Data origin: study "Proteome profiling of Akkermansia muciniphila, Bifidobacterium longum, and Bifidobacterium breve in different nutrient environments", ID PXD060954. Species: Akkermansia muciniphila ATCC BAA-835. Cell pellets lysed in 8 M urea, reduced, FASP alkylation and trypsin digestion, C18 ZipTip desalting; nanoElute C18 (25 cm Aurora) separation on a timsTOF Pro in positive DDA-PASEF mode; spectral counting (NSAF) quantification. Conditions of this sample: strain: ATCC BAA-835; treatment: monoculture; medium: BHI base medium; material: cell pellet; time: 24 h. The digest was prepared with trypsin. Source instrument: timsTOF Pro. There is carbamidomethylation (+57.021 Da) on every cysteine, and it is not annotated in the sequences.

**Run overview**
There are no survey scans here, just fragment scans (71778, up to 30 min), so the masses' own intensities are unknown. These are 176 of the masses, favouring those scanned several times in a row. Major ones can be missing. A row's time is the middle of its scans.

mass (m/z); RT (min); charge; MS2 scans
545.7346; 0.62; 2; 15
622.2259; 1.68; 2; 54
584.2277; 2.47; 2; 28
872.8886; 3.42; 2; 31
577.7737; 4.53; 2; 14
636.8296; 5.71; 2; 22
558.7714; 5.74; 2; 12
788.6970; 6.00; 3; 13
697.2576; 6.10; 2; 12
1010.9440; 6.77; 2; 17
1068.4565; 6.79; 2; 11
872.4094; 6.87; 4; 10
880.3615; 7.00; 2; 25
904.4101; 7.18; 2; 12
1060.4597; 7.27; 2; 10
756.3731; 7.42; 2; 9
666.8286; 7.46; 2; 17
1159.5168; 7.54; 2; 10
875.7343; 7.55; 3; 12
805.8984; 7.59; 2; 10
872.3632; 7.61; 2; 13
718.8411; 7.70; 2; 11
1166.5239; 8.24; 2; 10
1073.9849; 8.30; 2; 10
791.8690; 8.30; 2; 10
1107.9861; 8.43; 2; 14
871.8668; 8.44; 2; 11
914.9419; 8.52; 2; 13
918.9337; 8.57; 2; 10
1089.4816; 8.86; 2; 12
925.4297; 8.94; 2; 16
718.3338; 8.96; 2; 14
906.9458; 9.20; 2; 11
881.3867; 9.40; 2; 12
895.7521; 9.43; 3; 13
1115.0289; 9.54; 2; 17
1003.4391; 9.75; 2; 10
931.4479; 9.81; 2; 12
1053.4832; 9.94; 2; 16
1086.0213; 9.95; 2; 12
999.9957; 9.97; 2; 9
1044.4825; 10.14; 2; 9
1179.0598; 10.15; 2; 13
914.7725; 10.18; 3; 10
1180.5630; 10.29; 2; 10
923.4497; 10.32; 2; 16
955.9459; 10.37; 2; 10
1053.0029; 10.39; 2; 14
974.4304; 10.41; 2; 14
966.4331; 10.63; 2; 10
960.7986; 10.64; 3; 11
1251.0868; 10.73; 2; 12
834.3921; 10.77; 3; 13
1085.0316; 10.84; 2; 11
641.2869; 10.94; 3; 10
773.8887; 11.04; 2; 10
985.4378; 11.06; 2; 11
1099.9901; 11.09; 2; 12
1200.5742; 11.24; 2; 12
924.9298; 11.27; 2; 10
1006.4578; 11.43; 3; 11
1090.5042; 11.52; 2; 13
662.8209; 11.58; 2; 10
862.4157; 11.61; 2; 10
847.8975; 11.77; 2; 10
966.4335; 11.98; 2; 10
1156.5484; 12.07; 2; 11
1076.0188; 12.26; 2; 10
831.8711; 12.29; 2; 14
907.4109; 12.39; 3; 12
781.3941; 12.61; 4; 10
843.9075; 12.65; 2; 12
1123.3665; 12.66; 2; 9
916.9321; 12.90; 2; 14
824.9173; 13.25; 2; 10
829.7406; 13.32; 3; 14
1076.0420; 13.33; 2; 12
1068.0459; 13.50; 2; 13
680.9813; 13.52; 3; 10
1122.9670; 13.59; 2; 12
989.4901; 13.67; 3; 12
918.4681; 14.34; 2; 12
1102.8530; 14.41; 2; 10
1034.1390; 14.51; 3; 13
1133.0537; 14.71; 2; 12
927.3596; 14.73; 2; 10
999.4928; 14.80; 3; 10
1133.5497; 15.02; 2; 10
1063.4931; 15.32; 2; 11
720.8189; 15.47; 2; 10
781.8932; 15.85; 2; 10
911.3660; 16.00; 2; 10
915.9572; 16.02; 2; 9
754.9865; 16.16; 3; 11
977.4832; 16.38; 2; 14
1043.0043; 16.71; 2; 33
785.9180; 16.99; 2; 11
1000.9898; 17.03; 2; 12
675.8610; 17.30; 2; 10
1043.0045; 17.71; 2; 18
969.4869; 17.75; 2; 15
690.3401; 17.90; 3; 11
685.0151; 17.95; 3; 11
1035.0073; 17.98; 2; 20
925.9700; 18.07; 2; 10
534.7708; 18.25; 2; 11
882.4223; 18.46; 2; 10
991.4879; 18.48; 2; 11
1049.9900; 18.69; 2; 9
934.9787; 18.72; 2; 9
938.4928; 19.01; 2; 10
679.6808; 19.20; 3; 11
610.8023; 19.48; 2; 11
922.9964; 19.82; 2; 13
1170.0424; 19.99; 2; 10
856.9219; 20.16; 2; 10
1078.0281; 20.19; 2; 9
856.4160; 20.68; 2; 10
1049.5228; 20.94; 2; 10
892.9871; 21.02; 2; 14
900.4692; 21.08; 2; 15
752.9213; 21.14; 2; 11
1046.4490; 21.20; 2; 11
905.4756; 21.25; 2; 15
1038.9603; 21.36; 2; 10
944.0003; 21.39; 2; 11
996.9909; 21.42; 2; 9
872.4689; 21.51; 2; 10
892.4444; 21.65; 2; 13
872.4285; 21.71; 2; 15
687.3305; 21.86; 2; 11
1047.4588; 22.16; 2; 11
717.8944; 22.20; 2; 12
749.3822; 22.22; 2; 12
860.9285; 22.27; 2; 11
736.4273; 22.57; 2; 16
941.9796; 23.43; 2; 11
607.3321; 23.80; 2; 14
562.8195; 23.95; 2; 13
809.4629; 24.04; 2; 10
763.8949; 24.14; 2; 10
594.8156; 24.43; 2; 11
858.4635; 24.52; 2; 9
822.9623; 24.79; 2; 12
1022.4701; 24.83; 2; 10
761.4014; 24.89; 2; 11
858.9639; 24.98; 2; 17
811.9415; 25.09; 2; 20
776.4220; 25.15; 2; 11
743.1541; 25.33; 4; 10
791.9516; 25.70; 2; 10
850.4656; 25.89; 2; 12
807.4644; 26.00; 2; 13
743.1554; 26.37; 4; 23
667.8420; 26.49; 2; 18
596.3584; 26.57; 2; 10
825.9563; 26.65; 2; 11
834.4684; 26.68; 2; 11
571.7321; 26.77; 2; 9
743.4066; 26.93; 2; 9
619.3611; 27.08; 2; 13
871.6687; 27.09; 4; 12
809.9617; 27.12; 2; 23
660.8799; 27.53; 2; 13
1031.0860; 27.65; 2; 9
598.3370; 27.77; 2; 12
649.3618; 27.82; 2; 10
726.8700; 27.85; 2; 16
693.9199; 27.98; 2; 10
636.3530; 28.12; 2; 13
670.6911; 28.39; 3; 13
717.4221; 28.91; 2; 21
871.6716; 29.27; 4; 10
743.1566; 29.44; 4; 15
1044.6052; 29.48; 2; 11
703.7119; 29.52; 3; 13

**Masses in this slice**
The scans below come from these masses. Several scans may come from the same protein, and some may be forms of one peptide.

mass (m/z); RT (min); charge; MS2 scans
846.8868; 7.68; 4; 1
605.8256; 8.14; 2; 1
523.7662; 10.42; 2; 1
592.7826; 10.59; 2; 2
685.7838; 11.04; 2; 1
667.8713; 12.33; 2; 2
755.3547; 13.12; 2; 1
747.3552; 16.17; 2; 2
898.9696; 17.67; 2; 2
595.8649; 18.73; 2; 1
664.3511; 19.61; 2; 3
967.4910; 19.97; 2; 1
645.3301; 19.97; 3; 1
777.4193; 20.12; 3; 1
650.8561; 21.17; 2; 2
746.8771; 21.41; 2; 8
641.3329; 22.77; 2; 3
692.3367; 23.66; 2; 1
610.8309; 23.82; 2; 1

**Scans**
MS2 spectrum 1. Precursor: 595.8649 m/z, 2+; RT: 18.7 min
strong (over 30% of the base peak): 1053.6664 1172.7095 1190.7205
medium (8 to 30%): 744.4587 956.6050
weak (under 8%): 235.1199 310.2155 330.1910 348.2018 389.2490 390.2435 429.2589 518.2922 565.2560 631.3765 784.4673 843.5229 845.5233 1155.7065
Ion assignments: {"b2": 235.12, "b3-H2O": 330.19, "b3": 348.20, "y3": 389.25, "b4-H2O": 429.26, "y4": 518.29, "y5": 631.38, "y6": 744.46, "b7-H2O": 784.47, "y7": 843.52, "y8": 956.61, "y9": 1053.67, "precursor": 1190.72}
Suggested sequence: HPLVLLETIR (0.99)

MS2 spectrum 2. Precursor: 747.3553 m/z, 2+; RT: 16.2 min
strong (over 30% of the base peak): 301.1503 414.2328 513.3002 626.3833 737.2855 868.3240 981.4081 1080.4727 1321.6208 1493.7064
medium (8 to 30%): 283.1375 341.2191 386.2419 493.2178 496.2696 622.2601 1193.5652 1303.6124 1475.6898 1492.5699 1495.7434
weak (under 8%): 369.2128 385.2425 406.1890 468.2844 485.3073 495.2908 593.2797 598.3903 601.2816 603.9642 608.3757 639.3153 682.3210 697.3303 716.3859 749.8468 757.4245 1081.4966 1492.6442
Ion assignments: {"b3-H2O": 283.14, "b3": 301.15, "internal QLV": 341.22, "y3": 406.19, "b4": 414.23, "a5": 485.31, "y4": 493.22, "b5-H2O": 495.29, "b5-NH3": 496.27, "b5": 513.30, "a6": 598.39, "b6-H2O": 608.38, "y5": 622.26, "b6": 626.38, "y6": 737.29, "b7": 757.42, "y7": 868.32, "y8": 981.41, "y9": 1080.47, "y10": 1193.57, "y11-H2O": 1303.61, "y11": 1321.62, "precursor": 1493.71}
Suggested sequence: TAQLVIMDESACR (0.99)

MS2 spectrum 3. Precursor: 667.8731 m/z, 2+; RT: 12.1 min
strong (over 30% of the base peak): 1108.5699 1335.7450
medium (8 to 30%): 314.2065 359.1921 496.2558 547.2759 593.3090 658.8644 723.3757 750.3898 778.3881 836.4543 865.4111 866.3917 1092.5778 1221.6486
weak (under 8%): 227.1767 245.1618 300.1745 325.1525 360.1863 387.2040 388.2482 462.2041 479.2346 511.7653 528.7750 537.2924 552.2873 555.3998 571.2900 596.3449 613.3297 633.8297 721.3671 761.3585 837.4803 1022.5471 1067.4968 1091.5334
Ion assignments: {"b2": 227.18, "b3": 314.21, "y3": 359.19, "y4": 496.26, "b10-H2O 2+": 537.29, "precursor-H2O 2+": 658.86, "y6": 723.38, "y7": 836.45, "y10-NH3": 1091.53, "y10": 1108.57, "y11": 1221.65}
Suggested sequence: ILSGQLQVHDPK (0.99)

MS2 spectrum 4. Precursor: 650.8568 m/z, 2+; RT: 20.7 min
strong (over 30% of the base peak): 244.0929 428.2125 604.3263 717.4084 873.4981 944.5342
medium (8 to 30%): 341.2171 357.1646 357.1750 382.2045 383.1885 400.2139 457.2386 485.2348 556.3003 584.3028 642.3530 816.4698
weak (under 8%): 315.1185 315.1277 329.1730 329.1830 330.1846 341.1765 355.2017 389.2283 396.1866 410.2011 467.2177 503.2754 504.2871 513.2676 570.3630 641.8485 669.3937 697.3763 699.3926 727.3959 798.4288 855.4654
Ion assignments: {"b3": 244.09, "internal LAGV": 341.22, "b4": 357.18, "a5": 400.21, "b5-H2O": 410.20, "b5": 428.21, "a6": 457.24, "b6-H2O": 467.22, "b6": 485.23, "y4": 503.28, "b7": 584.30, "y5": 604.33, "precursor-H2O 2+": 641.85, "precursor-NH3 2+": 642.35, "b8": 697.38, "y6-H2O": 699.39, "y6": 717.41, "b9": 798.43, "y7": 816.47, "y8": 873.50, "y9": 944.53}
Suggested sequence: AGDLAGVLTNLEK (0.99)

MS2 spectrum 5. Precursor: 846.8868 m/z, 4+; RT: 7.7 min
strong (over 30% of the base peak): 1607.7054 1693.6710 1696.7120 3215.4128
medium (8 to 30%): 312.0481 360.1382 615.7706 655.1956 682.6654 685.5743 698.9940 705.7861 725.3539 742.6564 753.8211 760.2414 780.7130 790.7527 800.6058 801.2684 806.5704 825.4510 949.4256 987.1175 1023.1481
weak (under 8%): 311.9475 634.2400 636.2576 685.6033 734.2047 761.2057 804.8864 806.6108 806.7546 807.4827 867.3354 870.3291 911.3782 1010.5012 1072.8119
Ion assignments: -
Suggested sequence: unassigned

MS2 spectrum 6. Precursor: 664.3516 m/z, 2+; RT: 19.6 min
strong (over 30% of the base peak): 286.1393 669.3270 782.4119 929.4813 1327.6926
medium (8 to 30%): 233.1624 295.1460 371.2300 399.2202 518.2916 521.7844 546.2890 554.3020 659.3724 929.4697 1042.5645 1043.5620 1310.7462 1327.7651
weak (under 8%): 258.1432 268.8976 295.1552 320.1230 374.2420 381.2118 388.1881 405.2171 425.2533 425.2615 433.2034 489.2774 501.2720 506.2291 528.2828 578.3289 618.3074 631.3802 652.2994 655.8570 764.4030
Ion assignments: {"a3": 258.14, "b3": 286.14, "a4": 371.23, "internal ILF": 374.24, "b4-H2O": 381.21, "b4": 399.22, "y3": 425.26, "a5": 518.29, "y8 2+": 521.78, "b5-H2O": 528.28, "b5": 546.29, "y4": 554.30, "y9 2+": 578.33, "a6": 631.38, "y5-NH3": 652.30, "b6": 659.37, "y5": 669.33, "y6-H2O": 764.40, "y6": 782.41, "y7": 929.48, "y8": 1042.56, "precursor": 1327.69}
Suggested sequence: GDILFIDEIHR (0.99)

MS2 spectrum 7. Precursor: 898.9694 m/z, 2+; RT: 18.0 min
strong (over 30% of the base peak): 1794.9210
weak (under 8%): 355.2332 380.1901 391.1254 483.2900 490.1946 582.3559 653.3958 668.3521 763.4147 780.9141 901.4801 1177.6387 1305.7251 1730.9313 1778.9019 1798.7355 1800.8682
Ion assignments: {"b3": 380.19}
Suggested sequence: EHLLNTGAMIVGESGLR (0.60)

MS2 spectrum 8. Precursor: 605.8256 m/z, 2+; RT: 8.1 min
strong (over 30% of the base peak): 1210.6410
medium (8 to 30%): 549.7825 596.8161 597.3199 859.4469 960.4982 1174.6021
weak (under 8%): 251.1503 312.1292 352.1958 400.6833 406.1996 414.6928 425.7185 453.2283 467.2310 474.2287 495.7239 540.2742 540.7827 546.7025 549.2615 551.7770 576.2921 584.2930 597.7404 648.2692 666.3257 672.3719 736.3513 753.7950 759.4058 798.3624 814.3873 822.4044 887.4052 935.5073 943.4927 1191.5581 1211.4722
Ion assignments: {"b2": 251.15, "b3": 352.20, "b5": 540.27, "precursor-H2O 2+": 596.82, "precursor-H2O 2+ M+1": 597.32, "b8": 822.40, "y8": 859.45, "y9": 960.50, "precursor": 1210.64}
Suggested sequence: IHTTSGPQIEK (0.99)

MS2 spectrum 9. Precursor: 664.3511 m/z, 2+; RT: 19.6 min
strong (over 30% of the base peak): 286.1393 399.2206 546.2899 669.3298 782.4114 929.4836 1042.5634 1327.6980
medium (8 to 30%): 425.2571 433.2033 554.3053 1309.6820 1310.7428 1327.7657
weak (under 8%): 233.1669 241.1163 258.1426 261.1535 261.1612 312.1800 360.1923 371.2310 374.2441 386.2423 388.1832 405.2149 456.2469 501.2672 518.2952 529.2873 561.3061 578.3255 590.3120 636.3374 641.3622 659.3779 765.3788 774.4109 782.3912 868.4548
The same precursor as scan 6 and at about the same time. The peaks in common include scan 6's b6, y3, y4, y5, y6, y7, y8 and y9 2+.
Ion assignments: {"a3": 258.14, "internal LF": 261.16, "b3": 286.14, "y2": 312.18, "a4": 371.23, "internal ILF": 374.24, "b4": 399.22, "y3": 425.26, "y7-H2O 2+": 456.25, "a5": 518.30, "b5": 546.29, "y4": 554.31, "y9 2+": 578.33, "b6-H2O": 641.36, "b6": 659.38, "y5": 669.33, "y6-NH3": 765.38, "b7": 774.41, "y6": 782.41, "y7": 929.48, "y8": 1042.56, "precursor": 1327.70}
Suggested sequence: GDILFIDEIHR (0.99)

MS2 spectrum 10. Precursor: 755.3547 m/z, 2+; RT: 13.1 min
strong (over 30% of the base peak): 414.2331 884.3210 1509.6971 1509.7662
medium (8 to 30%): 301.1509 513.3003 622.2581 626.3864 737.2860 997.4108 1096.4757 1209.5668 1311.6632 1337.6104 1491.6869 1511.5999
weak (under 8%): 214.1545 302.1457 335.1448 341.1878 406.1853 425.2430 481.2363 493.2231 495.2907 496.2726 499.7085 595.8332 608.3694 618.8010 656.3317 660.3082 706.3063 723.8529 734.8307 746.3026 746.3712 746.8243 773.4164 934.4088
Relative to scan 2, this peptide measures about 16.00 Da heavier. The peaks in common include that scan's b3, b4, b5, b6, y3, y4, y5 and y6. Moved by the same mass: scan 2's b7 to 773.42, y7 to 884.32, y8 to 997.41, y9 to 1096.48, y10 to 1209.57.
Ion assignments: {"b3": 301.15, "y2": 335.14, "y3": 406.19, "b4": 414.23, "y4": 493.22, "b5-H2O": 495.29, "b5-NH3": 496.27, "b5": 513.30, "b6-H2O": 608.37, "y5": 622.26, "b6": 626.39, "y11-H2O 2+": 660.31, "y6": 737.29, "b7": 773.42, "y7": 884.32, "y8": 997.41, "y9": 1096.48, "y10": 1209.57, "y11": 1337.61, "precursor": 1509.70}
Suggested sequence: TAQLVIM(ox)DESACR (0.99)

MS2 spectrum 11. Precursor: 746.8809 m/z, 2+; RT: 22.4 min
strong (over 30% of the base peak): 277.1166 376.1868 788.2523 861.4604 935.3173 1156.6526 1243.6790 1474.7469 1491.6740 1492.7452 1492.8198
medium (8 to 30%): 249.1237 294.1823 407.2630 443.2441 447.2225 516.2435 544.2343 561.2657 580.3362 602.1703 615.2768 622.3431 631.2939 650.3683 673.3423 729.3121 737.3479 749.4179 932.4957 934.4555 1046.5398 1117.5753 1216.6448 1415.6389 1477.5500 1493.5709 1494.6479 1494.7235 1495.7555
Ion assignments: {"a2": 249.12, "b2": 277.12, "y2": 294.18, "b3": 376.19, "y3": 407.26, "b4": 447.22, "b5-NH3": 544.23, "b5": 561.27, "b6-NH3": 615.28, "y5": 650.37, "y12 2+": 673.34, "b7-NH3": 729.31, "y7": 861.46, "y8": 932.50, "y9": 1046.54, "y10": 1117.58, "y11": 1216.64}
Suggested sequence: FEVANANPGWLFK (0.99)

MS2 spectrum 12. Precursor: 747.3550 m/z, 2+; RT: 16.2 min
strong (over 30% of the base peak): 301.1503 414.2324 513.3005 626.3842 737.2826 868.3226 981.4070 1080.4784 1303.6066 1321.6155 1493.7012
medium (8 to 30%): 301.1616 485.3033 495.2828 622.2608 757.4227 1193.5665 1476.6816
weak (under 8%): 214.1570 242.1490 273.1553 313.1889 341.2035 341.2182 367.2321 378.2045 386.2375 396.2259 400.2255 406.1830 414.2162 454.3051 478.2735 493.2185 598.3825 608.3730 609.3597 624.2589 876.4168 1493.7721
Same precursor as scan 2 and at about the same time. Recurring here: that scan's y4, y5, y6, y7, y8, y9, y10 and y11.
Ion assignments: {"internal QL": 242.15, "a3": 273.16, "b3": 301.15, "internal QLV": 341.22, "a4": 386.24, "b4-H2O": 396.23, "y3": 406.18, "b4": 414.23, "a5": 485.30, "y4": 493.22, "b5-H2O": 495.28, "b5": 513.30, "b6-H2O": 608.37, "b6-NH3": 609.36, "y5": 622.26, "b6": 626.38, "y6": 737.28, "b7": 757.42, "y7": 868.32, "y8": 981.41, "y9": 1080.48, "y10": 1193.57, "y11-H2O": 1303.61, "y11": 1321.62, "precursor": 1493.70}
Suggested sequence: TAQLVIMDESACR (0.99)

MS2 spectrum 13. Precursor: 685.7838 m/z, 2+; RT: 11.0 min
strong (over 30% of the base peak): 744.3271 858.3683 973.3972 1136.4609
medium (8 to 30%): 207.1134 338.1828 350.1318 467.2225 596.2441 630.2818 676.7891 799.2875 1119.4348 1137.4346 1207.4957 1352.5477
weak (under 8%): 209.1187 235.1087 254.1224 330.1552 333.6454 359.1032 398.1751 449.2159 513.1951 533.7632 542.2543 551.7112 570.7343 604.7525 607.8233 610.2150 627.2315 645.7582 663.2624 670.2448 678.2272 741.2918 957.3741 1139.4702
Ion assignments: {"a2": 207.11, "b2": 235.11, "y2": 338.18, "internal AYD": 350.13, "b3": 398.18, "y3-H2O": 449.22, "y3": 467.22, "b4": 513.20, "b5-NH3": 610.22, "b5": 627.23, "y4": 630.28, "y5": 744.33, "y6": 858.37, "y7": 973.40, "y8-NH3": 1119.43, "y8": 1136.46, "y9": 1207.50}
Suggested sequence: YAYDNNYEYR (0.99)

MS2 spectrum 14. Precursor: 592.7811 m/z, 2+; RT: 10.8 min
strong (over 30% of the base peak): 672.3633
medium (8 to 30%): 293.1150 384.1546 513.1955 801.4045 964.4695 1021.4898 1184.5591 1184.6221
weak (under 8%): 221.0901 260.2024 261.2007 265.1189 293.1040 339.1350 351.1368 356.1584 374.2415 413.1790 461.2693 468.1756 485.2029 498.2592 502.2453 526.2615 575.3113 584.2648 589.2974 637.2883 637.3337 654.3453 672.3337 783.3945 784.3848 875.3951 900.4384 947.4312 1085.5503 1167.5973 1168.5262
Ion assignments: {"b2": 221.09, "a3": 356.16, "y3": 374.24, "b3": 384.15, "internal PNSN": 413.18, "y4": 461.27, "a4": 485.20, "y9-H2O 2+": 502.25, "b4": 513.20, "internal PNSNL": 526.26, "y5": 575.31, "precursor-NH3 2+": 584.26, "y6": 672.36, "y7-H2O": 783.39, "y7-NH3": 784.38, "y7": 801.40, "y8": 964.47, "y9": 1021.49, "precursor": 1184.56}
Suggested sequence: YGYEPNSNLK (0.99)

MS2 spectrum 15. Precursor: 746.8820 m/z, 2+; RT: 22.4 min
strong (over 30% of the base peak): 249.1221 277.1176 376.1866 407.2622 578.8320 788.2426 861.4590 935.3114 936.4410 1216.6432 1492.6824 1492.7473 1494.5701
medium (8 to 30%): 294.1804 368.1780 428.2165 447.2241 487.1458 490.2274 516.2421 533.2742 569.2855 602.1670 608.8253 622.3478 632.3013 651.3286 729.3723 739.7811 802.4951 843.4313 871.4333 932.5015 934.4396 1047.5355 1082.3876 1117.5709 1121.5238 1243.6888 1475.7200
The same precursor as scan 11 and at about the same time. Shared peaks include scan 11's b3, b4, y2, y3, y7, y8, y10 and y11.
Ion assignments: {"a2": 249.12, "b2": 277.12, "y2": 294.18, "b3": 376.19, "y3": 407.26, "b4": 447.22, "y11 2+": 608.83, "b6": 632.30, "y7": 861.46, "y8": 932.50, "y10": 1117.57, "y11": 1216.64, "precursor": 1492.75}
Suggested sequence: FEVANANPGWLFK (0.99)

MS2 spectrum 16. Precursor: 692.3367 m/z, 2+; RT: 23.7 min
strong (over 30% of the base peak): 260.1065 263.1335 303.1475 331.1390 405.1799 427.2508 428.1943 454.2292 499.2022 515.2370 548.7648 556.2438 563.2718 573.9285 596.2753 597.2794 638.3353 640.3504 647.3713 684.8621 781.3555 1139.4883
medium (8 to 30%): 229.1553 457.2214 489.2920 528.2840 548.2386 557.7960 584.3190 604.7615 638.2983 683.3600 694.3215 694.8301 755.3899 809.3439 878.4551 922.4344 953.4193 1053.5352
Ion assignments: {"b3": 260.11, "a4": 303.15, "b4": 331.14, "b5": 428.19, "b7": 596.28, "b11": 953.42, "y10": 1053.54, "b12": 1139.49}
Suggested sequence: MGAAPPAN(deam)GQGWLL (0.70)

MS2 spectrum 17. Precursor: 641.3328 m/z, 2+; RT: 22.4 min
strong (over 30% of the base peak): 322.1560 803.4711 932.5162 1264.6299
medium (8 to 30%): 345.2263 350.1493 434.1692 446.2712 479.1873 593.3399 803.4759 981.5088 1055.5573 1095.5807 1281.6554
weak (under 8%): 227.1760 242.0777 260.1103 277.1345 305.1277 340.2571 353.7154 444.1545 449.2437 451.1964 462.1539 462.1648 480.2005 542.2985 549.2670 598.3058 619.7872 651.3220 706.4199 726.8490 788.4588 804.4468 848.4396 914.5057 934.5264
Ion assignments: {"a2": 322.16, "y3": 345.23, "b2": 350.15, "y6 2+": 353.72, "y4": 446.27, "a3": 451.20, "b3": 479.19, "y5": 593.34, "y6": 706.42, "y7": 803.48, "y8-H2O": 914.51, "y8": 932.52, "y9": 1095.58, "precursor": 1281.66}
Suggested sequence: WYEPLFTGIR (0.99)

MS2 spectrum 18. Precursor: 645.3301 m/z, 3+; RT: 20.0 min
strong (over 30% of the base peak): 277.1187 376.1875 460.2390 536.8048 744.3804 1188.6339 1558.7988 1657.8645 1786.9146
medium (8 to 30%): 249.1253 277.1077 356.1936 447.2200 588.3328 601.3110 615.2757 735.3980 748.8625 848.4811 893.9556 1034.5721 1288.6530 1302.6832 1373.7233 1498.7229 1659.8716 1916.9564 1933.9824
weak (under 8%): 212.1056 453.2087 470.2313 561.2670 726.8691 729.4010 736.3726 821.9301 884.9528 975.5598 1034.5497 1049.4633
Compared with scan 15, the neutral mass is about 441.22 Da heavier. Recurring here: scan 15's b2, b3 and b4. Shifted by that mass: scan 15's y2 to 735.40 (y6 here), y3 to 848.48 (y7 here), y7 to 1302.68 (y11 here), y8 to 1373.72 (y12 here), y10 to 1558.80 (y14 here).
Ion assignments: {"a2": 249.13, "b2": 277.12, "internal VANA": 356.19, "b3": 376.19, "b4": 447.22, "y4": 460.24, "b5": 561.27, "y5": 588.33, "internal PGWLF": 601.31, "b6-NH3": 615.28, "y6": 735.40, "y13 2+": 744.38, "y7": 848.48, "y16-H2O 2+": 884.95, "y16 2+": 893.96, "y8": 1034.57, "y10": 1188.63, "y11": 1302.68, "y12": 1373.72, "y14": 1558.80, "y15": 1657.86, "y16": 1786.91, "precursor": 1933.98}
Suggested sequence: FEVANANPGWLFKPSEK (0.99)

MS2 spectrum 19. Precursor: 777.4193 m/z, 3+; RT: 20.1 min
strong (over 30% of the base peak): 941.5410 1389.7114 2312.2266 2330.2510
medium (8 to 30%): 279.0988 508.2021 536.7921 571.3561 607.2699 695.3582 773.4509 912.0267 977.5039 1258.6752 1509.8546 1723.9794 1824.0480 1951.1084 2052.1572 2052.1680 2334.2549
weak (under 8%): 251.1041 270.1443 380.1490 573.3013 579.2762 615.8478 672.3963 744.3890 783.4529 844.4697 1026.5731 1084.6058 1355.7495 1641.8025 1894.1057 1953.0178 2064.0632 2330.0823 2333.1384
Ion assignments: {"a2": 251.10, "internal PAT": 270.14, "b2": 279.10, "b3": 380.15, "b5": 508.20, "y10 2+": 536.79, "y5": 571.36, "b11 2+": 573.30, "a6": 579.28, "b6": 607.27, "y6": 672.40, "b13 2+": 695.36, "y7": 773.45, "y17 2+": 912.03, "y9": 941.54, "b9": 977.50, "y20 2+": 1026.57, "b12": 1258.68, "b13": 1389.71, "y14": 1509.85, "b16-NH3": 1641.80, "y16": 1723.98, "y18": 1894.11, "y19": 1951.11, "y20": 2052.17, "precursor": 2330.25}
Suggested sequence: YDTGAVTLRPAIMPATTSLPVR (0.99)

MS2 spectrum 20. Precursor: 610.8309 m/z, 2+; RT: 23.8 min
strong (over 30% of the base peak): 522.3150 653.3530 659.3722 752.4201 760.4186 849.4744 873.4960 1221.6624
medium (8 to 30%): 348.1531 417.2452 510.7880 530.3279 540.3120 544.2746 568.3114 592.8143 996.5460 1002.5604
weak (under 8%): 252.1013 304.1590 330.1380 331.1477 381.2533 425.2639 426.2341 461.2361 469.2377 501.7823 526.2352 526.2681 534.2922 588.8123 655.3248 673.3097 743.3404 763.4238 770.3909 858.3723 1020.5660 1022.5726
Ion assignments: {"y2": 304.16, "b3": 348.15, "y3": 417.25, "b4": 461.24, "y8-H2O 2+": 501.78, "y8 2+": 510.79, "y4": 530.33, "b5-H2O": 544.27, "y5": 659.37, "b6-H2O": 673.31, "y6": 760.42, "y7": 873.50, "y8-H2O": 1002.56, "y8": 1020.57}
Suggested sequence: EAFLTELLER (0.99)

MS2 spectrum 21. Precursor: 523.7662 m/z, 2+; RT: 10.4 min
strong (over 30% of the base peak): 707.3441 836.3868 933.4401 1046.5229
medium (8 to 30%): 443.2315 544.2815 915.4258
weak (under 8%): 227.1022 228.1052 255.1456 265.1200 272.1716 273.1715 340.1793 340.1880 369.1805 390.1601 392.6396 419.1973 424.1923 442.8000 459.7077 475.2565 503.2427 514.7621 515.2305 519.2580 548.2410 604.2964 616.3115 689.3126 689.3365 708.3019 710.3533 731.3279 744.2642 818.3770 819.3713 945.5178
Ion assignments: {"internal PE": 227.10, "y2-NH3": 255.15, "y2": 272.17, "b3": 340.19, "y4": 443.23, "precursor-H2O 2+": 514.76, "y5": 544.28, "b5": 604.30, "y6-H2O": 689.34, "y6": 707.34, "y7-H2O": 818.38, "y7": 836.39, "y8-H2O": 915.43, "y8": 933.44, "precursor": 1046.52}
Suggested sequence: LPEYTGNPR (0.99)

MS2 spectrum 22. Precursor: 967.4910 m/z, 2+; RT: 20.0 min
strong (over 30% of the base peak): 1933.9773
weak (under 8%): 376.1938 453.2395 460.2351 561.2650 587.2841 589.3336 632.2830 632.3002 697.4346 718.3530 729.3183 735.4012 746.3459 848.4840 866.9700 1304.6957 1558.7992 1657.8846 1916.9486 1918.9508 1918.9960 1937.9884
Same neutral mass as scan 18, at another charge and at about the same time. The peaks in common include that scan's b5, y4, y6, y7, y14 and y15.
Ion assignments: {"y4": 460.24, "b5": 561.27, "b6": 632.30, "a7": 718.35, "b7-NH3": 729.32, "y6": 735.40, "b7": 746.35, "y7": 848.48, "y14": 1558.80, "y15": 1657.88, "precursor": 1933.98}
Suggested sequence: FEVANANPGWLFKPSEK (0.90)

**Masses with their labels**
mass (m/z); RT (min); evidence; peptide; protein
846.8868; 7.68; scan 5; unknown; -
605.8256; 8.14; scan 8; IHTTSGPQIEK; ruvB
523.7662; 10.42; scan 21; LPEYTGNPR; Lipoprotein (B2ULD0)
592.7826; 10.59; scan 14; YGYEPNSNLK; Lipoprotein (B2ULD0)
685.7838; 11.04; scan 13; YAYDNNYEYR; Lipoprotein (B2ULD0)
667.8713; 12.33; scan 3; ILSGQLQVHDPK; Transcriptional regulator, TetR family (B2UQZ9)
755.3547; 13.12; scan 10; TAQLVIM(ox)DESACR; Lipoprotein (B2ULD0)
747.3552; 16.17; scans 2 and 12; TAQLVIMDESACR; Lipoprotein (B2ULD0)
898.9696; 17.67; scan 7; EHLLNTGAMIVGESGLR (uncertain); Transcriptional regulator, TetR family (B2UQZ9), if the peptide is right
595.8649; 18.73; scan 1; HPLVLLETIR; Transcriptional regulator, TetR family (B2UQZ9)
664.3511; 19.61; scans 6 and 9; GDILFIDEIHR; ruvB
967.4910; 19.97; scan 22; FEVANANPGWLFKPSEK; Lipoprotein (B2ULD0)
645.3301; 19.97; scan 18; FEVANANPGWLFKPSEK; Lipoprotein (B2ULD0)
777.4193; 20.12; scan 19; YDTGAVTLRPAIMPATTSLPVR; Lipoprotein (B2ULD0)
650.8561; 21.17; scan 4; AGDLAGVLTNLEK; ruvB
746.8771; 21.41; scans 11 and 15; FEVANANPGWLFK; Lipoprotein (B2ULD0)
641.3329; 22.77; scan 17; WYEPLFTGIR; Transcriptional regulator, TetR family (B2UQZ9)
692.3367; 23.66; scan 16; MGAAPPAN(deam)GQGWLL (uncertain); ruvB, if the peptide is right
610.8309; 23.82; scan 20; EAFLTELLER; Transcriptional regulator, TetR family (B2UQZ9)

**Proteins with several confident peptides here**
- Scans 1, 3, 17 and 20: 4 peptides of Transcriptional regulator, TetR family (Amuc_1058, B2UQZ9). These scans cover residues 51-70, 126-135 and 164-175 of its 208 residues. Scan 7 may belong here too.
- Scans 2, 10, 11, 12, 13, 14, 15, 18, 19, 21 and 22: 7 peptides of Lipoprotein (Amuc_0074, B2ULD0). These scans cover residues 71-83, 88-106, 115-124 and 133-171 of its 171 residues.
- Scans 4, 6, 8 and 9: 3 peptides of Holliday junction branch migration complex subunit RuvB (ruvB, B2UPI9). These scans cover residues 81-115 of its 339 residues. Scan 16 may belong here too.